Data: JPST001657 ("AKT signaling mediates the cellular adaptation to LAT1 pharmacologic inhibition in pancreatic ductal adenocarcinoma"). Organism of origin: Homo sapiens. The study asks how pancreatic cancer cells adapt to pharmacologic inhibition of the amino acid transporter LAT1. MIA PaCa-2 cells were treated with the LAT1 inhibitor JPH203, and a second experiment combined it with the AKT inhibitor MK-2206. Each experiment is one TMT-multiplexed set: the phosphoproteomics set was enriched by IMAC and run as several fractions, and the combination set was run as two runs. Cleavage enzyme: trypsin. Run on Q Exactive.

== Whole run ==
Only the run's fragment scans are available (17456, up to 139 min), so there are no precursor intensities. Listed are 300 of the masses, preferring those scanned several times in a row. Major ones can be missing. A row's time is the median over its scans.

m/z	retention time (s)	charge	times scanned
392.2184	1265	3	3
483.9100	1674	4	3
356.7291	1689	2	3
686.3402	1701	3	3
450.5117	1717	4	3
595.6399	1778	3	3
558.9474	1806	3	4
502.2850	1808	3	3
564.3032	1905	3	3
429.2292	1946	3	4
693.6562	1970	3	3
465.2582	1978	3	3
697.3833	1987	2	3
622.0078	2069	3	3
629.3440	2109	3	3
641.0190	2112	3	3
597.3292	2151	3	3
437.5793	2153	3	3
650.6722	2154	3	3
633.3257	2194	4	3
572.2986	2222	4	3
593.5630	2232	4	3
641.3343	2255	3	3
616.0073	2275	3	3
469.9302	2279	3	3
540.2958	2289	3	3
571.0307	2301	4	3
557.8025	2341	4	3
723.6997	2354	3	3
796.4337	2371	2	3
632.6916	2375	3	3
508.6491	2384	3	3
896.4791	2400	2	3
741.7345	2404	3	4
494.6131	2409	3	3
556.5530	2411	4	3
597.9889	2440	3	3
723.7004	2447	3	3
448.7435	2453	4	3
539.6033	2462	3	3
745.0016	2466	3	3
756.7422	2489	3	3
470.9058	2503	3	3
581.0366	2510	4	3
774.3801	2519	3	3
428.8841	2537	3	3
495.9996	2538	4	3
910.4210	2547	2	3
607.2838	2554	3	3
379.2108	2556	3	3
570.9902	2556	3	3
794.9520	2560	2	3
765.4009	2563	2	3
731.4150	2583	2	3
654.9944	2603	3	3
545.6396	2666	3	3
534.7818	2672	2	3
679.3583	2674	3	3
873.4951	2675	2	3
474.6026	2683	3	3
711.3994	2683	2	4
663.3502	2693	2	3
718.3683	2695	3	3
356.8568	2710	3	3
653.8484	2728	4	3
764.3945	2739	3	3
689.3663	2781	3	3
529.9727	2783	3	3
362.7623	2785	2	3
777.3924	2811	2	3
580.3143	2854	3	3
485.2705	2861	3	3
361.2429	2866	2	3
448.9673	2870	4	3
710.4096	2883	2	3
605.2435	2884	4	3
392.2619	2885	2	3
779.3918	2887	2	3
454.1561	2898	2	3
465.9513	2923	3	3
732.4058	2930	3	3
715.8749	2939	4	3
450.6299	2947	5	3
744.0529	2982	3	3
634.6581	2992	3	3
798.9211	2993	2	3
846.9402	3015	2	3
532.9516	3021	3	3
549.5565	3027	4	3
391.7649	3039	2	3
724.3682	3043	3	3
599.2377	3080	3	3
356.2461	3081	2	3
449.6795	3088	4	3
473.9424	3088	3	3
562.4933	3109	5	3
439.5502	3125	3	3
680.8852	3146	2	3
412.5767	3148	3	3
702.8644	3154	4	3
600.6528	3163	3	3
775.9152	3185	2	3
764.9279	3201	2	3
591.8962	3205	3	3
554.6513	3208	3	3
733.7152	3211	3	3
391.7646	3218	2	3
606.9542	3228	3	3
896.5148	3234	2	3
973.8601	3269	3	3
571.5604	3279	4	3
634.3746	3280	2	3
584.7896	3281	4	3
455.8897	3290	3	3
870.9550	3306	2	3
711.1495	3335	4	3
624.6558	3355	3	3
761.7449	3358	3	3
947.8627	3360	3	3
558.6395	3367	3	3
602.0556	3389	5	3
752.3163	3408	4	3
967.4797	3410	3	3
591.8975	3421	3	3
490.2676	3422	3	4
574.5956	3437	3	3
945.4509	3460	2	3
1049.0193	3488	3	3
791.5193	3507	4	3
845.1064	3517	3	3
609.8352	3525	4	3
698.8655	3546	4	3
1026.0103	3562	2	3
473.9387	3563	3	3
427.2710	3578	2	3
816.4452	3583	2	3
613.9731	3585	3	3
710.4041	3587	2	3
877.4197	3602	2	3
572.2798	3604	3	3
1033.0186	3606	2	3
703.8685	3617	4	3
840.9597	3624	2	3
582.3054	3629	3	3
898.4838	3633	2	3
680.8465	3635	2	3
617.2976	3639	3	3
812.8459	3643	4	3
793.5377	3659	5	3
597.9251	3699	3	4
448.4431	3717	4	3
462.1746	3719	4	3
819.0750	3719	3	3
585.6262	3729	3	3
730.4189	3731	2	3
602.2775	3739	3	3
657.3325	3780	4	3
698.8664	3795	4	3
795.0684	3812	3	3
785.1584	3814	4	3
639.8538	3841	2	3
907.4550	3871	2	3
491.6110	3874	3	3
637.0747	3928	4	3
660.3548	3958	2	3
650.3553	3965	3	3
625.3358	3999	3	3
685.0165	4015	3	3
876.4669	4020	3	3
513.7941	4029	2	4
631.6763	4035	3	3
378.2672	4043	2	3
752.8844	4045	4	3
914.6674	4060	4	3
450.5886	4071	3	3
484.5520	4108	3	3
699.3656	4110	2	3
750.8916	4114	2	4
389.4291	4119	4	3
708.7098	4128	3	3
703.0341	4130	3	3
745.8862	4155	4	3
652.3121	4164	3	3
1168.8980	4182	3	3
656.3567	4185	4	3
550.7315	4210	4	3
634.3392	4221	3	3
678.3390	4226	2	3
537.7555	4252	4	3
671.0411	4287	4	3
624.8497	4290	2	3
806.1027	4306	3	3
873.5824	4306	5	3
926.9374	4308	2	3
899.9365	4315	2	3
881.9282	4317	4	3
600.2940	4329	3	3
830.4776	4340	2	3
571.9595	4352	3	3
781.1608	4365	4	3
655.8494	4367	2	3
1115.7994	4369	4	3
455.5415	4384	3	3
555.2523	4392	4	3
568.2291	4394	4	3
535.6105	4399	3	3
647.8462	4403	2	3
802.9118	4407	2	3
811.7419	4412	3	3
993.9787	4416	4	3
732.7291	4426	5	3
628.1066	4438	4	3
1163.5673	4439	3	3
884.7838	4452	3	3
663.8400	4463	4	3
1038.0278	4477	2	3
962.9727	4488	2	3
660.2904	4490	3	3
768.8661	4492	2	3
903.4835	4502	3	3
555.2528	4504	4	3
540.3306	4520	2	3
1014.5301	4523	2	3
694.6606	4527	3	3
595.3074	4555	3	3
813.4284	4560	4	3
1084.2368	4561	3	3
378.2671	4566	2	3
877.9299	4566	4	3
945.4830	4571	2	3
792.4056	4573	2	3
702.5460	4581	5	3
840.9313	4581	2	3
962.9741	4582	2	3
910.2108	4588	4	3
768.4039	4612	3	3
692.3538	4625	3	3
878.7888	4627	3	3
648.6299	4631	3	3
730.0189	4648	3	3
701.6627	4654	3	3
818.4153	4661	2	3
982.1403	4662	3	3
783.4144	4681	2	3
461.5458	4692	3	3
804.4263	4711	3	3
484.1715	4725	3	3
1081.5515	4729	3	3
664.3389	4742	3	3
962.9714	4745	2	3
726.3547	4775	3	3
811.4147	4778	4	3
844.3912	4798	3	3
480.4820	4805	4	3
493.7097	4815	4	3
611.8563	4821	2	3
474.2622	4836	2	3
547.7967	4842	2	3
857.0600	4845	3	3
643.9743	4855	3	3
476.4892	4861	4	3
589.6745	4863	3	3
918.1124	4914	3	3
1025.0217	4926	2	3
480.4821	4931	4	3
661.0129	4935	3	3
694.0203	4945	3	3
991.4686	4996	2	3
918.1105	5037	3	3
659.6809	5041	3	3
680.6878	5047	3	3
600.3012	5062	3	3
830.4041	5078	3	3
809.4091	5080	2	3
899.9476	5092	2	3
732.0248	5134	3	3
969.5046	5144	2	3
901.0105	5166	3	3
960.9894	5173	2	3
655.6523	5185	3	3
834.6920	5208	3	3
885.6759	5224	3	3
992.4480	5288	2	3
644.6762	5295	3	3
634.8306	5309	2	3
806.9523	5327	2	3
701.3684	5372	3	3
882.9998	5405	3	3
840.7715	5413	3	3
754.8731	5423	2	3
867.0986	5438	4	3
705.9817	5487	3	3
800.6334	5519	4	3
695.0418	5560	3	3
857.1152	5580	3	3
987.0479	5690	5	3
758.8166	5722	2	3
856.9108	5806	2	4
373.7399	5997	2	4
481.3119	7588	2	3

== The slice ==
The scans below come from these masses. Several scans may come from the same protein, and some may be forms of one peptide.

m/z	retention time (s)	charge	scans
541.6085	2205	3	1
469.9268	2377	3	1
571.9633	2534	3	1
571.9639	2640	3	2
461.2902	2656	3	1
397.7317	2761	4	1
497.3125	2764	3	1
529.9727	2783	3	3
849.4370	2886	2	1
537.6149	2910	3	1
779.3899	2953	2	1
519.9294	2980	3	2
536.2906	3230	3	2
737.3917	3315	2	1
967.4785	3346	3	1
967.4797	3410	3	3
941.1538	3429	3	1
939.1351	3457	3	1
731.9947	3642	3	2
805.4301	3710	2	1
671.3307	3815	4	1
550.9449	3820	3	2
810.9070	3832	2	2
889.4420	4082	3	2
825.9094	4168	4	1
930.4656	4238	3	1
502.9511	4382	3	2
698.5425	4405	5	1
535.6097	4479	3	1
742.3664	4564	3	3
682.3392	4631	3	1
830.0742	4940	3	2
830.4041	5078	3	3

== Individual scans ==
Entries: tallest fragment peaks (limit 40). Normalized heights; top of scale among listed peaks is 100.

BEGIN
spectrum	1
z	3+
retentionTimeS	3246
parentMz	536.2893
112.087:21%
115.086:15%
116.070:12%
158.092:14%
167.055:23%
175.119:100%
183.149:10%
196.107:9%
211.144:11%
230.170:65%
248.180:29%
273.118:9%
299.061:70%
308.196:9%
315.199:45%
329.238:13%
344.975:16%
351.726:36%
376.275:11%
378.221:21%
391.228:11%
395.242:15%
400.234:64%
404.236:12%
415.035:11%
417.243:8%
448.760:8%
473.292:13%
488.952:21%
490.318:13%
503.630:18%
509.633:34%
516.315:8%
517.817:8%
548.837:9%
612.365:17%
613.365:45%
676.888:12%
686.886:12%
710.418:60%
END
Proposed peptide: [TMT6plex]-VSGRTS[Phospho]PPLLDR
ID confidence: 90%
Alternatives: [TMT6plex]-VSGRT[Phospho]SPPLLDR (10%)
The peaks do not settle the modification site.
Protein: Serine/arginine repetitive matrix protein 2 (SRRM2, Q9UQ35)
Annotation (first sequence): 112.087 imm R-NH3, 158.092 y1-NH3, 175.119 y1, 183.149 int. PL-CO, 211.144 int. PL, 230.170 cleaved tag, 273.118 y2-NH3, 308.196 int. PPL, 315.199 b4²⁺, 329.238 b1, 400.234 b6-H3PO4²⁺, 448.760 b7-H3PO4²⁺, 473.292 b3, 503.630 precursor-H3PO4³⁺, 516.315 y4, 612.365 b4-NH3, 613.365 y5, 710.418 y6

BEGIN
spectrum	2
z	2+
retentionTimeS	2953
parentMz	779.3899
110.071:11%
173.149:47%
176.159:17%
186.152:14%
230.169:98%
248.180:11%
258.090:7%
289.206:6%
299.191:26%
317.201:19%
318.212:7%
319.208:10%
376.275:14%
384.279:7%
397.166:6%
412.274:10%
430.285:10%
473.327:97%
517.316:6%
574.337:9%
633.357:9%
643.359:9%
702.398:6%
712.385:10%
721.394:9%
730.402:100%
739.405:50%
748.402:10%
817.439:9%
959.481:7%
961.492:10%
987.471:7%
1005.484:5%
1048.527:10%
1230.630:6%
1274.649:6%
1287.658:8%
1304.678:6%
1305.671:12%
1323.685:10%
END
Proposed peptide: [TMT6plex]-SLSGS[Phospho]SPC[Carbamidomethyl]PK[TMT6plex]
ID confidence: 80%
Alternatives: [TMT6plex]-SLSGSS[Phospho]PC[Carbamidomethyl]PK[TMT6plex] (10%)
The peaks do not settle the modification site.
Protein: Serine/arginine repetitive matrix protein 2 (SRRM2, Q9UQ35)
Annotation (first sequence): 230.169 cleaved tag, 258.090 int. PC[Carbamidomethyl], 289.206 a1, 317.201 b1, 376.275 y1, 412.274 b2-H2O, 430.285 b2, 473.327 y2, 517.316 b3, 574.337 b4, 633.357 y3, 643.359 b5-H3PO4, 730.402 y4, 817.439 y5, 987.471 b8-H3PO4

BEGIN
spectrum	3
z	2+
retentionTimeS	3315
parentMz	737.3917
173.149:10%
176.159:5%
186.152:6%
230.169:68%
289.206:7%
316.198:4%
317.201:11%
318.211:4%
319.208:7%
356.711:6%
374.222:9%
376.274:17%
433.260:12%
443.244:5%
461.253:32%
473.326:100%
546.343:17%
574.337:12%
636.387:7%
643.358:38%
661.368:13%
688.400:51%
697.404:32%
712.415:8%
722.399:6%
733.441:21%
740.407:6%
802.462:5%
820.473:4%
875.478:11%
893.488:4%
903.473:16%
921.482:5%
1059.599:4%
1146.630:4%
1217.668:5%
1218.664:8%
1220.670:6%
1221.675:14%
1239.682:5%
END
Proposed peptide: [TMT6plex]-SGSIS[Phospho]PYPK[TMT6plex]
ID confidence: 99%
Protein: Serine/arginine repetitive matrix protein 2 (SRRM2, Q9UQ35)
Annotation: 230.169 cleaved tag, 289.206 a1, 317.201 b1, 374.222 b2, 376.274 y1, 433.260 a3, 443.244 b3-H2O, 461.253 b3, 473.326 y2, 546.343 a4, 574.337 b4, 636.387 y3, 643.358 b5-H3PO4, 688.400 precursor-H3PO4²⁺, 733.441 y4, 740.407 b6-H3PO4, 802.462 y5-H3PO4, 903.473 b7-H3PO4, 1059.599 y8-H3PO4

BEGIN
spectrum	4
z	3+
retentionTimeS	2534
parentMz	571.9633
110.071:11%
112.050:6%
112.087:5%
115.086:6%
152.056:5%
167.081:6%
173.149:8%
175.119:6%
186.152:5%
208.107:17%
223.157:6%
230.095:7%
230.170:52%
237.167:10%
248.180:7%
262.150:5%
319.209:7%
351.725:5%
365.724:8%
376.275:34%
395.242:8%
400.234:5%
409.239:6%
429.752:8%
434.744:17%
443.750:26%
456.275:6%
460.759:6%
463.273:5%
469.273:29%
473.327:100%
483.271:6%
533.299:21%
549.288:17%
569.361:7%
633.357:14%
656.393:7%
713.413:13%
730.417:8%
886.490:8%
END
Proposed peptide: [TMT6plex]-RSLSGSS[Phospho]PC[Carbamidomethyl]PK[TMT6plex]
ID confidence: 70%
Alternatives: [TMT6plex]-RSLSGS[Phospho]SPC[Carbamidomethyl]PK[TMT6plex] (25%)
The peaks do not settle the modification site.
Protein: Serine/arginine repetitive matrix protein 2 (SRRM2, Q9UQ35)
Annotation (first sequence): 112.087 imm R-NH3, 230.170 cleaved tag, 237.167 y2²⁺, 365.724 b5²⁺, 376.275 y1, 400.234 b6-H2O²⁺, 409.239 b6²⁺, 443.750 b7-H3PO4²⁺, 456.275 b2-NH3, 473.327 y2, 569.361 b3-NH3, 633.357 y3, 656.393 b4-NH3, 713.413 b5-NH3, 886.490 b7-H3PO4

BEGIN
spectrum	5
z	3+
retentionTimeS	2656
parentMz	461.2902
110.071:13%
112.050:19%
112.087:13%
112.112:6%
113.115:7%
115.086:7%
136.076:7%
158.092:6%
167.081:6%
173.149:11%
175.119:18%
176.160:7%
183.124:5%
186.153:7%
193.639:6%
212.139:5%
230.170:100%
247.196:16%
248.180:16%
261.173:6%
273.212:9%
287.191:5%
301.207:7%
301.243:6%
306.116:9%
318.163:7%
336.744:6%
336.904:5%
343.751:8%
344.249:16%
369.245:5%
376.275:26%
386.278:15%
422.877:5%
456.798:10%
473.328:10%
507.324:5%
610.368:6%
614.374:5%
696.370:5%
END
Proposed peptide: [TMT6plex]-VK[TMT6plex]PETPPR
ID confidence: 90%
Protein: Serine/arginine repetitive matrix protein 2 (SRRM2, Q9UQ35)
Annotation: 112.087 imm R-NH3, 158.092 y1-NH3, 175.119 y1, 230.170 cleaved tag, 301.243 a1, 343.751 b2²⁺, 456.798 b4²⁺, 507.324 b5²⁺, 696.370 y6

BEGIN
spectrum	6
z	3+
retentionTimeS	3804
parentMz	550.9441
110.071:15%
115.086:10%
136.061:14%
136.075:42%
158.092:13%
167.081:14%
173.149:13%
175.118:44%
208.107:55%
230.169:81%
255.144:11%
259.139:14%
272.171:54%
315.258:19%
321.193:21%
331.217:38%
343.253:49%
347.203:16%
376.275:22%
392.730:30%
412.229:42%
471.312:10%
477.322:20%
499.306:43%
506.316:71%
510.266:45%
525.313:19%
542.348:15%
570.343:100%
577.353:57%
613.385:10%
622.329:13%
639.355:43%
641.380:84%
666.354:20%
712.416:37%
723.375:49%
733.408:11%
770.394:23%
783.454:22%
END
Proposed peptide: [TMT6plex]-TPAAAAAMNLAS[Phospho]PR
ID confidence: 99%
Protein: Serine/arginine repetitive matrix protein 2 (SRRM2, Q9UQ35)
Annotation: 158.092 y1-NH3, 175.118 y1, 230.169 cleaved tag, 255.144 y2-NH3, 272.171 y2, 331.217 b1, 412.229 y4-H3PO4, 471.312 a3, 499.306 b3, 525.313 y5-H3PO4, 542.348 a4, 570.343 b4, 613.385 a5, 639.355 y6-H3PO4, 641.380 b5, 712.416 b6, 770.394 y7-H3PO4, 783.454 b7

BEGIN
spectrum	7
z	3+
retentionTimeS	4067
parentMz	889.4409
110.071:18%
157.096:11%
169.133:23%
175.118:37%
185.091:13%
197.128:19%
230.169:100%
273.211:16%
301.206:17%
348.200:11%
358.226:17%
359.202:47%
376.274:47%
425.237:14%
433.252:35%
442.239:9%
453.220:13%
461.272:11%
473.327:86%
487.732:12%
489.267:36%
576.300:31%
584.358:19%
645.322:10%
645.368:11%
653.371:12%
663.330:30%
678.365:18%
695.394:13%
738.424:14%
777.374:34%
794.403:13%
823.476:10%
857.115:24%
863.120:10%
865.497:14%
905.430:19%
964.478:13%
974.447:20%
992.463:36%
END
Proposed peptide: [TMT6plex]-AGMSSNQSISSPVLDAVPRT[Phospho]PSR
ID confidence: 98%
Protein: Serine/arginine repetitive matrix protein 2 (SRRM2, Q9UQ35)
Annotation: 157.096 int. SP-CO, 169.133 int. PV-CO, 175.118 y1, 185.091 int. SP, 197.128 int. PV, 230.169 cleaved tag, 273.211 a1, 301.206 b1, 348.200 y6-H3PO4²⁺, 358.226 b2, 359.202 y3, 425.237 int. PVLD, 433.252 y8-H3PO4²⁺, 442.239 y4-H3PO4, 461.272 a3, 489.267 b3, 576.300 b4, 645.322 b5-H2O, 645.368 y12-H3PO4²⁺, 663.330 b5, 695.394 y6-H3PO4, 777.374 b6, 865.497 y8-H3PO4, 905.430 b7, 974.447 b8-H2O, 992.463 b8

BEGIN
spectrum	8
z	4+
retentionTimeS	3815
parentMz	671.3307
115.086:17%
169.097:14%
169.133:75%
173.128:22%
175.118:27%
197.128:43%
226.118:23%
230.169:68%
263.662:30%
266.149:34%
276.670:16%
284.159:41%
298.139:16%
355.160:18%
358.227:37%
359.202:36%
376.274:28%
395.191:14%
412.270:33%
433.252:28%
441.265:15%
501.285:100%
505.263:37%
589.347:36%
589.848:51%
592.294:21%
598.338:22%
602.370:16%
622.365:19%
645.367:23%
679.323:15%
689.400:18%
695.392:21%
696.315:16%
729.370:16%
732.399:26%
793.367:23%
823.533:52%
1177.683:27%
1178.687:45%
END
Compared with scan 7, the neutral mass is about 15.99 Da heavier. The peaks in common include scan 7's b2, y1 and y3. Moved by the same mass: scan 7's b3 to 505.263, b4 to 592.294, b5 to 679.323, b6 to 793.367.
Proposed peptide: [TMT6plex]-AGM[Oxidation]SSNQSISSPVLDAVPRT[Phospho]PSR
ID confidence: 98%
Protein: Serine/arginine repetitive matrix protein 2 (SRRM2, Q9UQ35)
Annotation: 175.118 y1, 230.169 cleaved tag, 266.149 int. SPV-H2O, 284.159 int. SPV, 358.227 b2, 359.202 y3, 433.252 y8-H3PO4²⁺, 441.265 b3-CH4SO, 505.263 b3, 592.294 b4, 598.338 y5-H3PO4, 645.367 y12-H3PO4²⁺, 679.323 b5, 695.392 y6-H3PO4, 696.315 y5, 729.370 b6-CH4SO, 732.399 y14-H3PO4²⁺, 793.367 b6

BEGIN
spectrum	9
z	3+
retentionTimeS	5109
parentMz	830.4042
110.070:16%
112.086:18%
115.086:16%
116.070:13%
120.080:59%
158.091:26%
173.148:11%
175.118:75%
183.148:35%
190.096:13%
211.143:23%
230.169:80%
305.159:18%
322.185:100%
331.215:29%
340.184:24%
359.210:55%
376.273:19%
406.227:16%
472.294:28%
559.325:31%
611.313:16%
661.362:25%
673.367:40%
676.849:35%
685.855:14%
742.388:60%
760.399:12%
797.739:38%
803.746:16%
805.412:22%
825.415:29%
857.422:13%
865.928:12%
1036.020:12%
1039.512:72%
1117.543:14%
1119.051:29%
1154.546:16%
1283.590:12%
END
Proposed peptide: [TMT6plex]-ELSNSPLREN[Deamidated]S[Phospho]FGSPLEFR
ID confidence: 45%
Alternatives: [TMT6plex]-ELSNS[Phospho]PLRENSFGSPLEFR at M+1 (35%)
Protein: Serine/arginine repetitive matrix protein 2 (SRRM2, Q9UQ35)
Annotation (first sequence): 112.086 imm R-NH3, 120.080 imm F, 158.091 y1-NH3, 175.118 y1, 183.148 int. PL-CO, 211.143 int. PL, 230.169 cleaved tag, 305.159 y2-NH3, 322.185 y2, 331.215 a1, 340.184 int. PLE, 359.210 b1, 472.294 b2, 559.325 b3, 611.313 int. PLREN[Deamidated], 661.362 y5, 673.367 b4, 676.849 b10-H2O²⁺, 685.855 b10²⁺, 742.388 b5-H2O, 760.399 b5, 797.739 precursor-H3PO4³⁺, 805.412 y7, 865.928 b14-H3PO4²⁺

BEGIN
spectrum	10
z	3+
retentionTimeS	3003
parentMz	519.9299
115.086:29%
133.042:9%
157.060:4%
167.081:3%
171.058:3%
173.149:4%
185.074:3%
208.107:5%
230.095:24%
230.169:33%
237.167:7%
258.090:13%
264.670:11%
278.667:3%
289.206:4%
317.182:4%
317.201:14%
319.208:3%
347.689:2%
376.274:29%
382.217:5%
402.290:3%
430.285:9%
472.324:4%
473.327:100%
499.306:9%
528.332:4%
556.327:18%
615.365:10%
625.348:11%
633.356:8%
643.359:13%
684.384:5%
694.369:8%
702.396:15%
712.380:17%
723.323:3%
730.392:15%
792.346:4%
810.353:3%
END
Proposed peptide: [TMT6plex]-SLS[Phospho]GSSPC[Carbamidomethyl]PK[TMT6plex]
ID confidence: 98%
Protein: Serine/arginine repetitive matrix protein 2 (SRRM2, Q9UQ35)
Annotation: 133.042 imm C(cam), 230.095 int. PC[Carbamidomethyl]-CO, 230.169 cleaved tag, 237.167 y2²⁺, 258.090 int. PC[Carbamidomethyl], 289.206 a1, 317.182 y3²⁺, 317.201 b1, 376.274 y1, 402.290 a2, 430.285 b2, 473.327 y2, 499.306 b3-H3PO4, 556.327 b4-H3PO4, 633.356 y3, 643.359 b5-H3PO4, 723.323 b5-H2O, 730.392 b6-H3PO4, 810.353 b6-H2O

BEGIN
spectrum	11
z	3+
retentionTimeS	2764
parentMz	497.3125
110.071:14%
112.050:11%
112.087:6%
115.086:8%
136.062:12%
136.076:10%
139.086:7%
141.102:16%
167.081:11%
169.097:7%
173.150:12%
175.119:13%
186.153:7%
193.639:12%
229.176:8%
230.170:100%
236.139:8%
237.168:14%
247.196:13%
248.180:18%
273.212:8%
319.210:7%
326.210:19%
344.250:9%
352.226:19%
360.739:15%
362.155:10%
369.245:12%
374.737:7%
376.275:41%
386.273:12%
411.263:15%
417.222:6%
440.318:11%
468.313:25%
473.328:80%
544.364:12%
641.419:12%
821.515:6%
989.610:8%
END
Proposed peptide: [TMT6plex]-RVPS[Dehydrated]PTPAPK[TMT6plex]
ID confidence: 85%
Protein: Serine/arginine repetitive matrix protein 2 (SRRM2, Q9UQ35)
Annotation: 112.087 imm R-NH3, 193.639 b1²⁺, 230.170 cleaved tag, 237.168 y2²⁺, 326.210 b4²⁺, 374.737 b5²⁺, 376.275 y1, 386.273 b1, 468.313 b2-NH3, 473.328 y2, 544.364 y3, 641.419 y4, 821.515 y6-H2O

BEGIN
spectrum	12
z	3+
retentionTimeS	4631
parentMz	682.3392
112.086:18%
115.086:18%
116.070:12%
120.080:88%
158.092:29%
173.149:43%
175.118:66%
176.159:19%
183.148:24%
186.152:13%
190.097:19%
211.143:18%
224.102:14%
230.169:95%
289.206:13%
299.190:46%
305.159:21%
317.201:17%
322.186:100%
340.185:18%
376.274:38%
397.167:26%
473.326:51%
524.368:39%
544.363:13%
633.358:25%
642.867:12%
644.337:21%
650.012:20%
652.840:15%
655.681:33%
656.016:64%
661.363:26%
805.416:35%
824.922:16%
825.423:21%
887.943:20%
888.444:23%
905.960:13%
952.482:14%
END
Proposed peptide: [TMT6plex]-S[Phospho]PLRENSFGSPLEFR
ID confidence: 85%
Protein: Serine/arginine repetitive matrix protein 2 (SRRM2, Q9UQ35)
Annotation: 112.086 imm R-NH3, 120.080 imm F, 158.092 y1-NH3, 175.118 y1, 230.169 cleaved tag, 305.159 y2-NH3, 322.186 y2, 340.185 int. PLE, 397.167 b1, 644.337 y5-NH3, 661.363 y5, 805.416 y7, 824.922 y14²⁺, 825.423 y14²⁺ 13C, 952.482 y8

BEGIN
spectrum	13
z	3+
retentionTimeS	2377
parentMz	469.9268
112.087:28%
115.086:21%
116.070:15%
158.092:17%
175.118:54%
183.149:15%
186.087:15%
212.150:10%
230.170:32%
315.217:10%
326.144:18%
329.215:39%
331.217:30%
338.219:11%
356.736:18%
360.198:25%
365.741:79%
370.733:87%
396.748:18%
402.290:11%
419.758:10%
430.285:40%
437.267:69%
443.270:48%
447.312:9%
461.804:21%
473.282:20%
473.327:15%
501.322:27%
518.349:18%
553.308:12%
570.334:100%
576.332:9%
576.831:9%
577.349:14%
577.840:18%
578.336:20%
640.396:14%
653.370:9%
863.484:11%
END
Proposed peptide: [TMT6plex]-TVART[Phospho]PLGQR
ID confidence: 99%
Protein: Serine/arginine repetitive matrix protein 2 (SRRM2, Q9UQ35)
Annotation: 112.087 imm R-NH3, 158.092 y1-NH3, 175.118 y1, 186.087 int. GQ, 230.170 cleaved tag, 329.215 b4²⁺, 331.217 b1, 360.198 y3, 370.733 b5-H3PO4²⁺, 402.290 a2, 430.285 b2, 437.267 precursor-H3PO4³⁺, 473.282 y4, 473.327 a3, 501.322 b3, 570.334 y5, 640.396 b4-NH3, 653.370 y6-H3PO4

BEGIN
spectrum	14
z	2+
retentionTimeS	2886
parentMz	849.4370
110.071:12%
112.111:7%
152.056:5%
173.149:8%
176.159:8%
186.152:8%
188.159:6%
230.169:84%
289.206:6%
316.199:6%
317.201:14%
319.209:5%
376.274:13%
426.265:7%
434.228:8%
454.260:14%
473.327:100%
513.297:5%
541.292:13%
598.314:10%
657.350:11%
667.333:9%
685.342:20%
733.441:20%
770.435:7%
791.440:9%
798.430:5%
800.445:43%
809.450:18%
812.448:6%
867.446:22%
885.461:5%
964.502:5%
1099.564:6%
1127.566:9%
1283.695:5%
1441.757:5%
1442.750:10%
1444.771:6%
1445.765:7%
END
Relative to scan 3, the neutral mass is about 224.09 Da heavier. Shared peaks include that scan's b1, y1, y2 and y4. Shifted by that mass: that scan's b2 to 598.314 (b4 here), b3 to 685.342 (b5 here), b4 to 798.430 (b6 here).
Proposed peptide: [TMT6plex]-SHSGSIS[Phospho]PYPK[TMT6plex]
ID confidence: 99%
Protein: Serine/arginine repetitive matrix protein 2 (SRRM2, Q9UQ35)
Annotation: 110.071 imm H, 230.169 cleaved tag, 289.206 a1, 317.201 b1, 376.274 y1, 426.265 a2, 434.228 b7-H3PO4²⁺, 454.260 b2, 473.327 y2, 513.297 a3, 541.292 b3, 598.314 b4, 657.350 a5, 667.333 b5-H2O, 685.342 b5, 733.441 y4, 770.435 a6, 798.430 b6, 800.445 precursor-H3PO4²⁺, 867.446 b7-H3PO4, 964.502 b8-H3PO4, 1127.566 b9-H3PO4, 1283.695 y10-H3PO4

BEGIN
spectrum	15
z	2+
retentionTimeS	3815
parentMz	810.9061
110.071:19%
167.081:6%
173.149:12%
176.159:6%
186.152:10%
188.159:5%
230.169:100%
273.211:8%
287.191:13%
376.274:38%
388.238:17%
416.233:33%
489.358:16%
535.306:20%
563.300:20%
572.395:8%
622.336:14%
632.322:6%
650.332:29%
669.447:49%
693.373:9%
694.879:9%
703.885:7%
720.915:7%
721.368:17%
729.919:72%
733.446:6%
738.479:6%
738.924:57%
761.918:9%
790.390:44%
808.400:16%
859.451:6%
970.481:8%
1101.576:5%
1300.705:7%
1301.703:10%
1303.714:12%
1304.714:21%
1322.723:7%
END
Proposed peptide: [TMT6plex]-GEFSAS[Phospho]PM[Oxidation]LK[TMT6plex]
ID confidence: 99%
Protein: Serine/arginine repetitive matrix protein 2 (SRRM2, Q9UQ35)
Annotation: 230.169 cleaved tag, 287.191 b1, 376.274 y1, 388.238 a2, 416.233 b2, 489.358 y2, 535.306 a3, 563.300 b3, 572.395 y3-CH4SO, 622.336 a4, 632.322 b4-H2O, 650.332 b4, 669.447 y4-CH4SO, 693.373 a5, 721.368 b5, 733.446 y4, 761.918 precursor-H3PO4²⁺, 790.390 b6-H3PO4

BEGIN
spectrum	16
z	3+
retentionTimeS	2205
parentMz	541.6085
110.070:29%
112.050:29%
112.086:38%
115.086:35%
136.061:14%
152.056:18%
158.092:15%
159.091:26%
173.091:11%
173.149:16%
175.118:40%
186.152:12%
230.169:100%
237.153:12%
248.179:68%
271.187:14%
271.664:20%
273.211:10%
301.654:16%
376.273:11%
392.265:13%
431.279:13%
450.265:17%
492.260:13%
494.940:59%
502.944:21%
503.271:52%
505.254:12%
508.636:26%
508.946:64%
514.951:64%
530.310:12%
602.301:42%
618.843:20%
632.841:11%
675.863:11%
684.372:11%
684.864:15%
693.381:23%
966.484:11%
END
Proposed peptide: [TMT6plex]-SRS[Phospho]PQRPGWSR
ID confidence: 95%
Alternatives: [TMT6plex]-S[Phospho]RSPQRPGWSR (5%)
The peaks do not settle the modification site.
Protein: Serine/arginine repetitive matrix protein 2 (SRRM2, Q9UQ35)
Annotation (first sequence): 112.086 imm R-NH3, 158.092 y1-NH3, 159.091 imm W, 175.118 y1, 230.169 cleaved tag, 237.153 b2²⁺, 271.664 b3-H3PO4²⁺, 301.654 y5²⁺, 492.260 y8²⁺, 505.254 y4, 508.946 precursor-H3PO4³⁺, 602.301 y5, 675.863 b10-H3PO4²⁺, 966.484 y8-NH3

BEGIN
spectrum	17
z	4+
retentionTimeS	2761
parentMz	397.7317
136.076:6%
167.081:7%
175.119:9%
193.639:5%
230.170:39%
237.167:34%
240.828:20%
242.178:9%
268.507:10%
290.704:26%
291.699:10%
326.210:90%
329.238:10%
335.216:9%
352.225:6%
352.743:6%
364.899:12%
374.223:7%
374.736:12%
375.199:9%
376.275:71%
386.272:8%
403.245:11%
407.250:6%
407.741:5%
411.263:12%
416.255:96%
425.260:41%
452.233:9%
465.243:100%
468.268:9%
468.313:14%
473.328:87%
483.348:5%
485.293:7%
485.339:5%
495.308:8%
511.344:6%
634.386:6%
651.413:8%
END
Compared with scan 11, the neutral mass is about 97.98 Da heavier. The peaks in common include scan 11's b1, b1²⁺, y1, y2 and y2²⁺. Shifted by that mass, divided by the ion's charge: that scan's b4²⁺ to 375.199.
Proposed peptide: [TMT6plex]-RVPS[Phospho]PTPAPK[TMT6plex]
ID confidence: 98%
Protein: Serine/arginine repetitive matrix protein 2 (SRRM2, Q9UQ35)
Annotation: 193.639 b1²⁺, 230.170 cleaved tag, 237.167 y2²⁺, 291.699 b3²⁺, 326.210 b4-H3PO4²⁺, 374.736 b5-H3PO4²⁺, 375.199 b4²⁺, 376.275 y1, 386.272 b1, 425.260 b6-H3PO4²⁺, 465.243 b6-H2O²⁺, 468.313 b2-NH3, 473.328 y2, 485.339 b2, 651.413 b4-H3PO4

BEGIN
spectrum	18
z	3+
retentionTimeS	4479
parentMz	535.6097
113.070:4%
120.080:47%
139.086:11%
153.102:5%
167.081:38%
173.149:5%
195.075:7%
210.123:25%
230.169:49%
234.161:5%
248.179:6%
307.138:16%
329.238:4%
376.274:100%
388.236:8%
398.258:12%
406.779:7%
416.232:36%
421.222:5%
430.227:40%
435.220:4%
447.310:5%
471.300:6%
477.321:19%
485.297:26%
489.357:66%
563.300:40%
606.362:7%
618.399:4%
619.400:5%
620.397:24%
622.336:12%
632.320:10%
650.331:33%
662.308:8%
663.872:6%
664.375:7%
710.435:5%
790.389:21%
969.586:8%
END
Against scan 15, this peptide measures about 15.99 Da lighter. Shared peaks include scan 15's b2, b3, b4, y1 and y2.
Proposed peptide: [TMT6plex]-GEFSAS[Phospho]PMLK[TMT6plex]
ID confidence: 99%
Protein: Serine/arginine repetitive matrix protein 2 (SRRM2, Q9UQ35)
Annotation: 120.080 imm F, 230.169 cleaved tag, 376.274 y1, 388.236 a2, 416.232 b2, 489.357 y2, 563.300 b3, 620.397 y3, 622.336 a4, 632.320 b4-H2O, 650.331 b4, 790.389 b6-H3PO4

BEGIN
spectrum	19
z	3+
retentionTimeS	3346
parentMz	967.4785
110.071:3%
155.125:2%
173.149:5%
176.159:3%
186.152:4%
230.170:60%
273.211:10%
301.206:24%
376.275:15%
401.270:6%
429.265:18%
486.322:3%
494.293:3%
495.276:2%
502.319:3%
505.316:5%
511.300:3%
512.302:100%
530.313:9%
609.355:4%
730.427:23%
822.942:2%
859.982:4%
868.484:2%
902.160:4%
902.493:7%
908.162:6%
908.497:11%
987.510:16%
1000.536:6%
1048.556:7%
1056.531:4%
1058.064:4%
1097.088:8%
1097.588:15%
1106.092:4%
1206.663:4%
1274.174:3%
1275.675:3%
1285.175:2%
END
Proposed peptide: [TMT6plex]-AQT[Phospho]PPGPSLSGSK[TMT6plex]S[Phospho]PC[Carbamidomethyl]PQEK[TMT6plex]
ID confidence: 85%
Alternatives: [TMT6plex]-AQT[Phospho]PPGPSLSGS[Phospho]K[TMT6plex]SPC[Carbamidomethyl]PQEK[TMT6plex] (5%)
The peaks do not settle the modification site.
Protein: Serine/arginine repetitive matrix protein 2 (SRRM2, Q9UQ35)
Annotation (first sequence): 230.170 cleaved tag, 273.211 a1, 301.206 b1, 376.275 y1, 401.270 a2, 429.265 b2, 502.319 int. GSK[TMT6plex], 505.316 y2, 512.302 b3-H3PO4, 609.355 b4-H3PO4, 730.427 y4, 822.942 y11-H3PO4²⁺, 987.510 y6, 1048.556 y16-H3PO4²⁺, 1056.531 y7-H3PO4, 1097.088 y17-H3PO4²⁺, 1097.588 y17-H3PO4²⁺ 13C

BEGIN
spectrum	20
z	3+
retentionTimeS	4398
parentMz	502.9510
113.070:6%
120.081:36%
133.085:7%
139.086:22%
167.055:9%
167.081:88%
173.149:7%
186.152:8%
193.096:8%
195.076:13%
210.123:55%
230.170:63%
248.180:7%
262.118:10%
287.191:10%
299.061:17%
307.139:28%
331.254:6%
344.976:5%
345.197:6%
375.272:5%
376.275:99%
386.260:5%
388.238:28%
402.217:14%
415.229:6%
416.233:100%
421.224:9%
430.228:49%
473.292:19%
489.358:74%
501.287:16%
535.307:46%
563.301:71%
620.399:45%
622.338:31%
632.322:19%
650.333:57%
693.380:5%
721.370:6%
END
Relative to scan 18, this peptide measures about 97.98 Da lighter. The peaks in common include scan 18's b2, b3, b4, y1, y2 and y3.
Proposed peptide: [TMT6plex]-GEFSAS[Dehydrated]PMLK[TMT6plex]
ID confidence: 85%
Protein: Serine/arginine repetitive matrix protein 2 (SRRM2, Q9UQ35)
Annotation: 120.081 imm F, 139.086 int. S[Dehydrated]P-CO, 167.081 int. S[Dehydrated]P, 230.170 cleaved tag, 287.191 b1, 376.275 y1, 388.238 a2, 416.233 b2, 489.358 y2, 535.307 a3, 563.301 b3, 620.399 y3, 622.338 a4, 632.322 b4-H2O, 650.333 b4, 721.370 b5

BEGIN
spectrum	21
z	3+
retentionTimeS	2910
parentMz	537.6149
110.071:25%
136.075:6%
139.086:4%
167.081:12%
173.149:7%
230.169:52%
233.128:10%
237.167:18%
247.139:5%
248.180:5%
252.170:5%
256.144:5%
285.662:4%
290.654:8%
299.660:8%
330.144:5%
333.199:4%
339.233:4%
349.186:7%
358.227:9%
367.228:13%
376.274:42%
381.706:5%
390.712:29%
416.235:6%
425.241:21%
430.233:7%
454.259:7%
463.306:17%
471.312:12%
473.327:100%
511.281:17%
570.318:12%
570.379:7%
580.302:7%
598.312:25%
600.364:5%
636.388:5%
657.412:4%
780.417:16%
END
Against scan 14, this peptide measures about 87.04 Da lighter. Recurring here: scan 14's y1 and y2. Shifted by that mass: scan 14's b2 to 367.228 (b1 here), b3 to 454.259 (b2 here), b4 to 511.281 (b3 here), b5 to 598.312 (b4 here).
Proposed peptide: [TMT6plex]-HSGSIS[Phospho]PYPK[TMT6plex]
ID confidence: 98%
Protein: Serine/arginine repetitive matrix protein 2 (SRRM2, Q9UQ35)
Annotation: 110.071 imm H, 136.075 imm Y, 230.169 cleaved tag, 237.167 y2²⁺, 247.139 b3-H2O²⁺, 256.144 b3²⁺, 290.654 b4-H2O²⁺, 299.660 b4²⁺, 339.233 a1, 367.228 b1, 376.274 y1, 390.712 b6-H3PO4²⁺, 454.259 b2, 473.327 y2, 511.281 b3, 570.318 a4, 580.302 b4-H2O, 598.312 b4, 636.388 y3, 780.417 b6-H3PO4

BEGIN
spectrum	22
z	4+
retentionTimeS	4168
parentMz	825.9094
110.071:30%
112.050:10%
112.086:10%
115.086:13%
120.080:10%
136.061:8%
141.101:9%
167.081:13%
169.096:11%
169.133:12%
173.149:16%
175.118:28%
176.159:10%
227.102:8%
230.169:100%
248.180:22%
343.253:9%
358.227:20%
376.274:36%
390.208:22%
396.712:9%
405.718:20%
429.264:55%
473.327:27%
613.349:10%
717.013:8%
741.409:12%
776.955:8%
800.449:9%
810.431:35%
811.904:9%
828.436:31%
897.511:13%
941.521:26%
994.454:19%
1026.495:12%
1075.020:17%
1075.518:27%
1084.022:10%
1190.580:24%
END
Proposed peptide: [TMT6plex]-QAPSQSLLPPAQDQPRS[Phospho]PVPSAFSDQSR
ID confidence: 90%
Protein: Serine/arginine repetitive matrix protein 2 (SRRM2, Q9UQ35)
Annotation: 112.086 imm R-NH3, 120.080 imm F, 141.101 int. AP-CO, 169.096 int. AP, 175.118 y1, 230.169 cleaved tag, 358.227 b1, 390.208 y3, 429.264 b2, 613.349 b4, 741.409 b5, 800.449 a6, 810.431 b6-H2O, 828.436 b6, 941.521 b7, 994.454 y9, 1026.495 y19-H3PO4²⁺, 1075.020 y20-H3PO4²⁺, 1075.518 y10-H2O, 1190.580 y11

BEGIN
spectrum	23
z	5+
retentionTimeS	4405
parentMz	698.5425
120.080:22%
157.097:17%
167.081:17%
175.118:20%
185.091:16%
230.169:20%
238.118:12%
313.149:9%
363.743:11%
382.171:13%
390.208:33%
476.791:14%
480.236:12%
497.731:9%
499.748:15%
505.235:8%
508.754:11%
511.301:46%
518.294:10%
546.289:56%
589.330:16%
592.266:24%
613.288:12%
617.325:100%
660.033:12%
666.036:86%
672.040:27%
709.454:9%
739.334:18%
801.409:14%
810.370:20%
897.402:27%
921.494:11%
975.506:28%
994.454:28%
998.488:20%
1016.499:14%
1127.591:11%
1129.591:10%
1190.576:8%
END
Against scan 22, this peptide measures about 188.07 Da heavier. The peaks in common include that scan's y1, y3, y9 and y11. Shifted by that mass: scan 22's b1 to 546.289 (b3 here), b2 to 617.325 (b4 here), b4 to 801.409 (b6 here), b6 to 1016.499 (b8 here), b7 to 1129.591 (b9 here).
Proposed peptide: [TMT6plex]-MGQAPSQSLLPPAQDQPRS[Phospho]PVPSAFSDQSR
ID confidence: 90%
Protein: Serine/arginine repetitive matrix protein 2 (SRRM2, Q9UQ35)
Annotation: 120.080 imm F, 157.097 int. PS-CO, 167.081 int. PS-H2O, 175.118 y1, 185.091 int. PS, 230.169 cleaved tag, 313.149 int. PSQ, 390.208 y3, 497.731 y9²⁺, 505.235 y4, 518.294 a3, 546.289 b3, 589.330 a4, 592.266 y5, 617.325 b4, 739.334 y6, 801.409 b6, 810.370 y7, 897.402 y8, 994.454 y9, 998.488 b8-H2O, 1016.499 b8, 1129.591 b9, 1190.576 y11

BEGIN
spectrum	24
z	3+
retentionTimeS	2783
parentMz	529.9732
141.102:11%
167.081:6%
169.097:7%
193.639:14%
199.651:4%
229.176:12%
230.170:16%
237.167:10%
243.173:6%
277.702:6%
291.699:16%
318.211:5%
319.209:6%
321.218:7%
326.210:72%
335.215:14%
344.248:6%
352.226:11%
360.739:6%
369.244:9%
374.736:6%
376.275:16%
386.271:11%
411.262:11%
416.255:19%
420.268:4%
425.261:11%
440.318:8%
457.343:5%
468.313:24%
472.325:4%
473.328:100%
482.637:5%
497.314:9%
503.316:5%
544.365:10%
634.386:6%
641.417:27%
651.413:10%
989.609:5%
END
Same neutral mass as scan 17, at another charge and at about the same time. The peaks in common include that scan's b1, b1²⁺, b3²⁺, y1, y2 and y2²⁺.
Proposed peptide: [TMT6plex]-RVPS[Phospho]PTPAPK[TMT6plex]
ID confidence: 95%
Protein: Serine/arginine repetitive matrix protein 2 (SRRM2, Q9UQ35)
Annotation: 141.102 int. PA-CO, 169.097 int. PA, 193.639 b1²⁺, 230.170 cleaved tag, 237.167 y2²⁺, 243.173 b2²⁺, 291.699 b3²⁺, 326.210 b4-H3PO4²⁺, 374.736 b5-H3PO4²⁺, 376.275 y1, 386.271 b1, 425.261 b6-H3PO4²⁺, 457.343 a2, 468.313 b2-NH3, 473.328 y2, 497.314 precursor-H3PO4³⁺, 544.365 y3, 641.417 y4, 651.413 b4-H3PO4

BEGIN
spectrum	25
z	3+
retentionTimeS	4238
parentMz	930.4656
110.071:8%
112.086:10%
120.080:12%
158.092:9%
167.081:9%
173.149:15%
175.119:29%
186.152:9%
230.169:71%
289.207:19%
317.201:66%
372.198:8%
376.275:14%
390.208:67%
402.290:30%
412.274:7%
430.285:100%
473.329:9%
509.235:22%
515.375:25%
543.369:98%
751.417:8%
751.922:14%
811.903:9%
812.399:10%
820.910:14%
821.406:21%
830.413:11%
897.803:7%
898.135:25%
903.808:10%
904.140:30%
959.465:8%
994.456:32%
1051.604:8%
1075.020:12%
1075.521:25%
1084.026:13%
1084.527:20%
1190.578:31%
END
Relative to scan 22, the neutral mass is about 511.23 Da lighter. Shared peaks include scan 22's y1, y3, y9 and y11. Moved by the same mass: scan 22's b6 to 317.201 (b1 here), b7 to 430.285 (b2 here).
Proposed peptide: [TMT6plex]-SLLPPAQDQPRS[Phospho]PVPSAFSDQSR
ID confidence: 90%
Protein: Serine/arginine repetitive matrix protein 2 (SRRM2, Q9UQ35)
Annotation: 112.086 imm R-NH3, 120.080 imm F, 158.092 y1-NH3, 175.119 y1, 230.169 cleaved tag, 289.207 a1, 317.201 b1, 372.198 y3-H2O, 390.208 y3, 402.290 a2, 412.274 b2-H2O, 430.285 b2, 509.235 int. PPAQD, 515.375 a3, 543.369 b3, 751.417 b12-H3PO4²⁺, 751.922 b12-H3PO4²⁺ 13C, 820.910 y15-H3PO4²⁺, 821.406 y15-H3PO4²⁺ 13C, 897.803 precursor-H3PO4³⁺, 994.456 y9, 1051.604 b8, 1075.020 y20-H3PO4²⁺, 1075.521 y10-H2O, 1190.578 y11

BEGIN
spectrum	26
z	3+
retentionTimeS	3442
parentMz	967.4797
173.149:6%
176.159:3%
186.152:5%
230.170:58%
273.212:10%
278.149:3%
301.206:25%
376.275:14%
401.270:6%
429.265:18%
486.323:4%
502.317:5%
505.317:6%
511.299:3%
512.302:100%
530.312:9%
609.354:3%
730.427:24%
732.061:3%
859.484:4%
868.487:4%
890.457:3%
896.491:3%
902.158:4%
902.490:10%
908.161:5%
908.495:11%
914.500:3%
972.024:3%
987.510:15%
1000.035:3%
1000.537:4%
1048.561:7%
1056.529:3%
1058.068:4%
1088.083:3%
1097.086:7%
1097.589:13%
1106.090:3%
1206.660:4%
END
Same precursor as scan 19, but 2 min later. Shared peaks include scan 19's b1, b2, y1, y2, y4 and y6.
Proposed peptide: [TMT6plex]-AQT[Phospho]PPGPSLSGSK[TMT6plex]S[Phospho]PC[Carbamidomethyl]PQEK[TMT6plex]
ID confidence: 80%
Alternatives: [TMT6plex]-AQT[Phospho]PPGPSLSGS[Phospho]K[TMT6plex]SPC[Carbamidomethyl]PQEK[TMT6plex] (5%); [TMT6plex]-AQT[Phospho]PPGPS[Phospho]LSGSK[TMT6plex]SPC[Carbamidomethyl]PQEK[TMT6plex] (5%); [TMT6plex]-AQT[Phospho]PPGPSLS[Phospho]GSK[TMT6plex]SPC[Carbamidomethyl]PQEK[TMT6plex] (5%)
The peaks do not settle the modification site.
Protein: Serine/arginine repetitive matrix protein 2 (SRRM2, Q9UQ35)
Annotation (first sequence): 230.170 cleaved tag, 273.212 a1, 301.206 b1, 376.275 y1, 401.270 a2, 429.265 b2, 502.317 int. GSK[TMT6plex], 505.317 y2, 512.302 b3-H3PO4, 609.354 b4-H3PO4, 730.427 y4, 890.457 y5, 987.510 y6, 1000.035 y15-H3PO4²⁺, 1000.537 y15-H3PO4²⁺ 13C, 1048.561 y16-H3PO4²⁺, 1056.529 y7-H3PO4, 1097.086 y17-H3PO4²⁺, 1097.589 y17-H3PO4²⁺ 13C

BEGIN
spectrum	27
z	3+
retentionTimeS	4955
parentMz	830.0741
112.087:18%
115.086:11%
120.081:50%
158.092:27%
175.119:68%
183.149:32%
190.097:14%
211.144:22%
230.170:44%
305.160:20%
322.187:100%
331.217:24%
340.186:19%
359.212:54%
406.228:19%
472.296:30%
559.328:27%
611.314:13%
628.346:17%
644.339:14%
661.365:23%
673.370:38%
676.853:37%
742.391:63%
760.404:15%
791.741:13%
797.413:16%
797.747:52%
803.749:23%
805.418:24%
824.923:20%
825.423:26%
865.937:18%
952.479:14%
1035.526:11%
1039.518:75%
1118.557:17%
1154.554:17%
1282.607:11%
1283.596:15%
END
Relative to scan 12, this peptide measures about 443.20 Da heavier. The peaks in common include scan 12's y1, y2, y5, y7, y8 and y14²⁺.
Proposed peptide: [TMT6plex]-ELSNS[Phospho]PLRENSFGSPLEFR
ID confidence: 99%
Protein: Serine/arginine repetitive matrix protein 2 (SRRM2, Q9UQ35)
Annotation: 112.087 imm R-NH3, 120.081 imm F, 158.092 y1-NH3, 175.119 y1, 183.149 int. PL-CO, 211.144 int. PL, 230.170 cleaved tag, 305.160 y2-NH3, 322.187 y2, 331.217 a1, 340.186 int. PLE, 359.212 b1, 472.296 b2, 559.328 b3, 644.339 y5-NH3, 661.365 y5, 673.370 b4, 742.391 b5-H3PO4, 797.413 precursor-H3PO4³⁺, 805.418 y7, 824.923 y14²⁺, 825.423 y14²⁺ 13C, 952.479 y8, 1039.518 y9, 1282.607 y11

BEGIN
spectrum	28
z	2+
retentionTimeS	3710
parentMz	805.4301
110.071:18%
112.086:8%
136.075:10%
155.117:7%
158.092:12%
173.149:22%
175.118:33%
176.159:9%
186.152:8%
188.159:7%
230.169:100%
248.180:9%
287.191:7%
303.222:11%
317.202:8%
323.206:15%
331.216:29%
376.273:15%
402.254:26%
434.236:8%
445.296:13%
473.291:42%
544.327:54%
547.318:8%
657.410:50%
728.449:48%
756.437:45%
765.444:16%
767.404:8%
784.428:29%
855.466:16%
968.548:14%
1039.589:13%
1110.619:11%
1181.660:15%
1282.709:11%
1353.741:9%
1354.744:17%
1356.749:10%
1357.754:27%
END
Proposed peptide: [TMT6plex]-TAAALAPAS[Phospho]LTSAR
ID confidence: 99%
Protein: Serine/arginine repetitive matrix protein 2 (SRRM2, Q9UQ35)
Annotation: 112.086 imm R-NH3, 158.092 y1-NH3, 175.118 y1, 230.169 cleaved tag, 303.222 a1, 331.216 b1, 402.254 b2, 434.236 y4, 445.296 a3, 473.291 b3, 544.327 b4, 547.318 y5, 657.410 b5, 728.449 b6, 756.437 precursor-H3PO4²⁺, 784.428 y8-H3PO4, 855.466 y9-H3PO4, 968.548 y10-H3PO4, 1039.589 y11-H3PO4, 1110.619 y12-H3PO4, 1181.660 y13-H3PO4

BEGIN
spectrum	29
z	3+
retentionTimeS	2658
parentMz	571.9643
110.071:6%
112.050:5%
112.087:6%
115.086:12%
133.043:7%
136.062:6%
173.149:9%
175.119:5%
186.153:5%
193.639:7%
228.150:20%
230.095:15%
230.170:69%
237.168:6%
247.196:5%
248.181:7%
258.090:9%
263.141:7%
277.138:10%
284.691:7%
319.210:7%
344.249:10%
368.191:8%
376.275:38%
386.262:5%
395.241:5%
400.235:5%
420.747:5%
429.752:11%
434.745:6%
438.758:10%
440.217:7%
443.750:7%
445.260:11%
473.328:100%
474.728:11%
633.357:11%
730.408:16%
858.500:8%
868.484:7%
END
Compared with scan 10, the neutral mass is about 156.10 Da heavier. Shared peaks include scan 10's y1, y2, y2²⁺ and y3.
Proposed peptide: [TMT6plex]-RS[Phospho]LSGSSPC[Carbamidomethyl]PK[TMT6plex]
ID confidence: 98%
Protein: Serine/arginine repetitive matrix protein 2 (SRRM2, Q9UQ35)
Annotation: 112.087 imm R-NH3, 133.043 imm C(cam), 193.639 b1²⁺, 228.150 b2-H3PO4²⁺, 230.095 int. PC[Carbamidomethyl]-CO, 230.170 cleaved tag, 237.168 y2²⁺, 258.090 int. PC[Carbamidomethyl], 277.138 b2²⁺, 284.691 b3-H3PO4²⁺, 368.191 b4-H2O²⁺, 376.275 y1, 400.235 b6-H3PO4²⁺, 440.217 b6-H2O²⁺, 443.750 b7-H3PO4²⁺, 473.328 y2, 633.357 y3, 730.408 y4

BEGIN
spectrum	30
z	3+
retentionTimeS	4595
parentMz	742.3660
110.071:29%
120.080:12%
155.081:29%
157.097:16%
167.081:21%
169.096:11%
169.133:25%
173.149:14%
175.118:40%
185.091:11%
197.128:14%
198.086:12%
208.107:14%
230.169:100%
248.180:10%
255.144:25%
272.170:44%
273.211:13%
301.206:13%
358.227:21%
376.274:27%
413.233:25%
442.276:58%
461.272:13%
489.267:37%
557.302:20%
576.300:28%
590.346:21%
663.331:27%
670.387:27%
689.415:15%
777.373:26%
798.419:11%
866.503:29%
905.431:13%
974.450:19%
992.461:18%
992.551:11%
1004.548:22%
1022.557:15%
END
Relative to scan 7, the neutral mass is about 441.22 Da lighter. The peaks in common include that scan's b2, b3, b4, b5, b6, b7, b8 and y1.
Proposed peptide: [TMT6plex]-AGMSSNQSISS[Phospho]PVLDAVPR
ID confidence: 85%
Alternatives: [TMT6plex]-AGMSSNQSIS[Phospho]SPVLDAVPR (15%)
The peaks do not settle the modification site.
Protein: Serine/arginine repetitive matrix protein 2 (SRRM2, Q9UQ35)
Annotation (first sequence): 169.133 int. PV-CO, 175.118 y1, 197.128 int. PV, 230.169 cleaved tag, 255.144 y2-NH3, 272.170 y2, 273.211 a1, 301.206 b1, 358.227 b2, 442.276 y4, 461.272 a3, 489.267 b3, 557.302 y5, 576.300 b4, 663.331 b5, 670.387 y6, 777.373 b6, 866.503 y8, 905.431 b7, 974.450 b8-H2O, 992.461 b8, 1022.557 y10-H3PO4

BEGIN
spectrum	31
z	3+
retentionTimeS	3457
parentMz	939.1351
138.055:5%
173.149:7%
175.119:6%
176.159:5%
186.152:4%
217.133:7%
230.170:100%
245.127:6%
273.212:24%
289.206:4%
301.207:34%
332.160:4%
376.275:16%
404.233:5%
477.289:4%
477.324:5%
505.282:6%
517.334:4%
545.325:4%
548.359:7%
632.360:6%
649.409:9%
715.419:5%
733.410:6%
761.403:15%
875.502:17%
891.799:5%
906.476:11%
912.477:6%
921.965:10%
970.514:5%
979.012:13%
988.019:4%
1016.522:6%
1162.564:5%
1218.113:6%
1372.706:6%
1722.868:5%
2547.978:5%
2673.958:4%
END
Proposed peptide: [TMT6plex]-APFSEPGTTSTQRPSS[Phospho]PETATK[TMT6plex]
ID confidence: 65%
Alternatives: [TMT6plex]-APFSEPGTTSTQRPS[Phospho]SPETATK[TMT6plex] (10%); [TMT6plex]-APFSEPGTTS[Phospho]TQRPSSPETATK[TMT6plex] (5%)
The peaks do not settle the modification site.
Protein: Serine/arginine repetitive matrix protein 2 (SRRM2, Q9UQ35), if the peptide is right
Annotation (first sequence): 217.133 int. PF-CO, 230.170 cleaved tag, 245.127 int. PF, 273.212 a1, 301.207 b1, 332.160 int. PFS, 376.275 y1, 477.324 y2, 517.334 a3, 545.325 b3, 548.359 y3, 632.360 b4, 649.409 y4, 733.410 a5, 761.403 b5, 875.502 y6, 906.476 precursor-H3PO4³⁺, 921.965 b16-H3PO4²⁺, 979.012 y17-H3PO4²⁺, 1016.522 b8

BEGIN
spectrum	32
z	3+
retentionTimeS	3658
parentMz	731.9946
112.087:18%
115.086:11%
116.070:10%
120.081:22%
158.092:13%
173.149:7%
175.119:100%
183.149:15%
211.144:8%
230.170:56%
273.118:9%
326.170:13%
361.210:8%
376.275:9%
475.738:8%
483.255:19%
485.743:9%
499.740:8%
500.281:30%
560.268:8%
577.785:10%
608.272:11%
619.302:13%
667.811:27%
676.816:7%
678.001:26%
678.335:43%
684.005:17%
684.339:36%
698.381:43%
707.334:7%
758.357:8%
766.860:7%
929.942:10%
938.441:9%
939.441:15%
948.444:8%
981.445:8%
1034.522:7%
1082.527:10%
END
Proposed peptide: [TMT6plex]-MSC[Carbamidomethyl]FSRPSM[Oxidation]S[Phospho]PTPLDR
ID confidence: 75%
Alternatives: [TMT6plex]-MSC[Carbamidomethyl]FSRPS[Phospho]M[Oxidation]SPTPLDR (15%)
The peaks do not settle the modification site.
Protein: Serine/arginine repetitive matrix protein 2 (SRRM2, Q9UQ35)
Annotation (first sequence): 112.087 imm R-NH3, 120.081 imm F, 158.092 y1-NH3, 175.119 y1, 183.149 int. PL-CO, 211.144 int. PL, 230.170 cleaved tag, 273.118 y2-NH3, 326.170 int. PLD, 361.210 b1, 483.255 y4-NH3, 499.740 b6²⁺, 500.281 y4, 608.272 b3, 698.381 y6, 981.445 b6-NH3

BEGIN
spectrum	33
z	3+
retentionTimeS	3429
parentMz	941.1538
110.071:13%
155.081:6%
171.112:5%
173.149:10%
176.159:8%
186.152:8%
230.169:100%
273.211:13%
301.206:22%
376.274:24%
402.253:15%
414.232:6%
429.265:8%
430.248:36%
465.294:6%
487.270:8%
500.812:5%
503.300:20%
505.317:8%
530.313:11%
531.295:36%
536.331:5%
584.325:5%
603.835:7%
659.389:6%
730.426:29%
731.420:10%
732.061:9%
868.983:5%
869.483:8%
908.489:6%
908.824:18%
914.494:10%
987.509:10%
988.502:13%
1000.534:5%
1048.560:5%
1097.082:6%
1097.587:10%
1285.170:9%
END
Proposed peptide: [TMT6plex]-AQ[Deamidated]TPPGPS[Phospho]LSGSK[TMT6plex]SPC[Carbamidomethyl]PQEK[TMT6plex]
ID confidence: 40%
Alternatives: [TMT6plex]-AQTPPGPSLSGSK[TMT6plex]S[Phospho]PC[Carbamidomethyl]PQEK[TMT6plex] at M+1 (25%); [TMT6plex]-AQTPPGPS[Phospho]LSGSK[TMT6plex]SPC[Carbamidomethyl]PQEK[TMT6plex] at M+1 (10%); [TMT6plex]-AQTPPGPSLS[Phospho]GSK[TMT6plex]SPC[Carbamidomethyl]PQEK[TMT6plex] at M+1 (5%)
Protein: Serine/arginine repetitive matrix protein 2 (SRRM2, Q9UQ35), if the peptide is right
Annotation (first sequence): 155.081 int. PG, 230.169 cleaved tag, 273.211 a1, 301.206 b1, 376.274 y1, 402.253 a2, 430.248 b2, 503.300 a3, 505.317 y2, 531.295 b3, 730.426 y4, 868.983 b14-H3PO4²⁺, 869.483 b14-H3PO4²⁺ 13C, 908.489 precursor-H3PO4³⁺, 908.824 precursor-H3PO4³⁺ 13C, 987.509 y6, 1048.560 y16-H3PO4²⁺, 1097.082 y17-H3PO4²⁺, 1097.587 y17-H3PO4²⁺ 13C

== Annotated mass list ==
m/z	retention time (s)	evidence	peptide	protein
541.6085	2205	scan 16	[TMT6plex]-SRS[Phospho]PQRPGWSR (site uncertain)	SRRM2
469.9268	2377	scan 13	[TMT6plex]-TVART[Phospho]PLGQR	SRRM2
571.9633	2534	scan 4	[TMT6plex]-RSLSGSS[Phospho]PC[Carbamidomethyl]PK[TMT6plex] (site uncertain)	SRRM2
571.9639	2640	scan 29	[TMT6plex]-RS[Phospho]LSGSSPC[Carbamidomethyl]PK[TMT6plex]	SRRM2
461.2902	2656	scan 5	[TMT6plex]-VK[TMT6plex]PETPPR	SRRM2
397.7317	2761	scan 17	[TMT6plex]-RVPS[Phospho]PTPAPK[TMT6plex]	SRRM2
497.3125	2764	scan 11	[TMT6plex]-RVPS[Dehydrated]PTPAPK[TMT6plex]	SRRM2
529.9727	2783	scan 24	[TMT6plex]-RVPS[Phospho]PTPAPK[TMT6plex]	SRRM2
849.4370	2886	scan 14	[TMT6plex]-SHSGSIS[Phospho]PYPK[TMT6plex]	SRRM2
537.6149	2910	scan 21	[TMT6plex]-HSGSIS[Phospho]PYPK[TMT6plex]	SRRM2
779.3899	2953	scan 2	[TMT6plex]-SLSGS[Phospho]SPC[Carbamidomethyl]PK[TMT6plex] (site uncertain)	SRRM2
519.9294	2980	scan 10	[TMT6plex]-SLS[Phospho]GSSPC[Carbamidomethyl]PK[TMT6plex]	SRRM2
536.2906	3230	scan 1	[TMT6plex]-VSGRTS[Phospho]PPLLDR (site uncertain)	SRRM2
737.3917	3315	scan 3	[TMT6plex]-SGSIS[Phospho]PYPK[TMT6plex]	SRRM2
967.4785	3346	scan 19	[TMT6plex]-AQT[Phospho]PPGPSLSGSK[TMT6plex]S[Phospho]PC[Carbamidomethyl]PQEK[TMT6plex] (site uncertain)	SRRM2
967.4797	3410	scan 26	[TMT6plex]-AQT[Phospho]PPGPSLSGSK[TMT6plex]S[Phospho]PC[Carbamidomethyl]PQEK[TMT6plex] (site uncertain)	SRRM2
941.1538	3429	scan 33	[TMT6plex]-AQ[Deamidated]TPPGPS[Phospho]LSGSK[TMT6plex]SPC[Carbamidomethyl]PQEK[TMT6plex] (only a guess)	SRRM2, if the peptide is right
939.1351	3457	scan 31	[TMT6plex]-APFSEPGTTSTQRPSS[Phospho]PETATK[TMT6plex] (uncertain)	SRRM2, if the peptide is right
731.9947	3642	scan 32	[TMT6plex]-MSC[Carbamidomethyl]FSRPSM[Oxidation]S[Phospho]PTPLDR (site uncertain)	SRRM2
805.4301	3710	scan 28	[TMT6plex]-TAAALAPAS[Phospho]LTSAR	SRRM2
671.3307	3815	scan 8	[TMT6plex]-AGM[Oxidation]SSNQSISSPVLDAVPRT[Phospho]PSR	SRRM2
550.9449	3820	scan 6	[TMT6plex]-TPAAAAAMNLAS[Phospho]PR	SRRM2
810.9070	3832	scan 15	[TMT6plex]-GEFSAS[Phospho]PM[Oxidation]LK[TMT6plex]	SRRM2
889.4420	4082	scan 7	[TMT6plex]-AGMSSNQSISSPVLDAVPRT[Phospho]PSR	SRRM2
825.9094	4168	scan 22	[TMT6plex]-QAPSQSLLPPAQDQPRS[Phospho]PVPSAFSDQSR	SRRM2
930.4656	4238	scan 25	[TMT6plex]-SLLPPAQDQPRS[Phospho]PVPSAFSDQSR	SRRM2
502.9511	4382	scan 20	[TMT6plex]-GEFSAS[Dehydrated]PMLK[TMT6plex]	SRRM2
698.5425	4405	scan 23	[TMT6plex]-MGQAPSQSLLPPAQDQPRS[Phospho]PVPSAFSDQSR	SRRM2
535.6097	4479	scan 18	[TMT6plex]-GEFSAS[Phospho]PMLK[TMT6plex]	SRRM2
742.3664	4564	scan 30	[TMT6plex]-AGMSSNQSISS[Phospho]PVLDAVPR (site uncertain)	SRRM2
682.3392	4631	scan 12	[TMT6plex]-S[Phospho]PLRENSFGSPLEFR	SRRM2
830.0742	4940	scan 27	[TMT6plex]-ELSNS[Phospho]PLRENSFGSPLEFR	SRRM2
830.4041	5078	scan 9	[TMT6plex]-ELSNSPLREN[Deamidated]S[Phospho]FGSPLEFR (modification uncertain)	SRRM2

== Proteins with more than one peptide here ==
- Scans 1, 2, 3, 4, 5, 6, 7, 8, 9, 10, 11, 12, 13, 14, 15, 16, 17, 18, 19, 20, 21, 22, 23, 24, 25, 26, 27, 28, 29, 30 and 32: 22 peptides of Serine/arginine repetitive matrix protein 2 (SRRM2, Q9UQ35). These scans cover residues 534-544, 777-787, 979-986, 988-998, 1001-1020, 1119-1128, 1316-1334, 1394-1416, 1527-1536, 2114-2129, 2261-2274, 2357-2370, 2393-2404, 2431-2460 and 2578-2587 of its 2752 residues. Scans 31 and 33 may belong here too.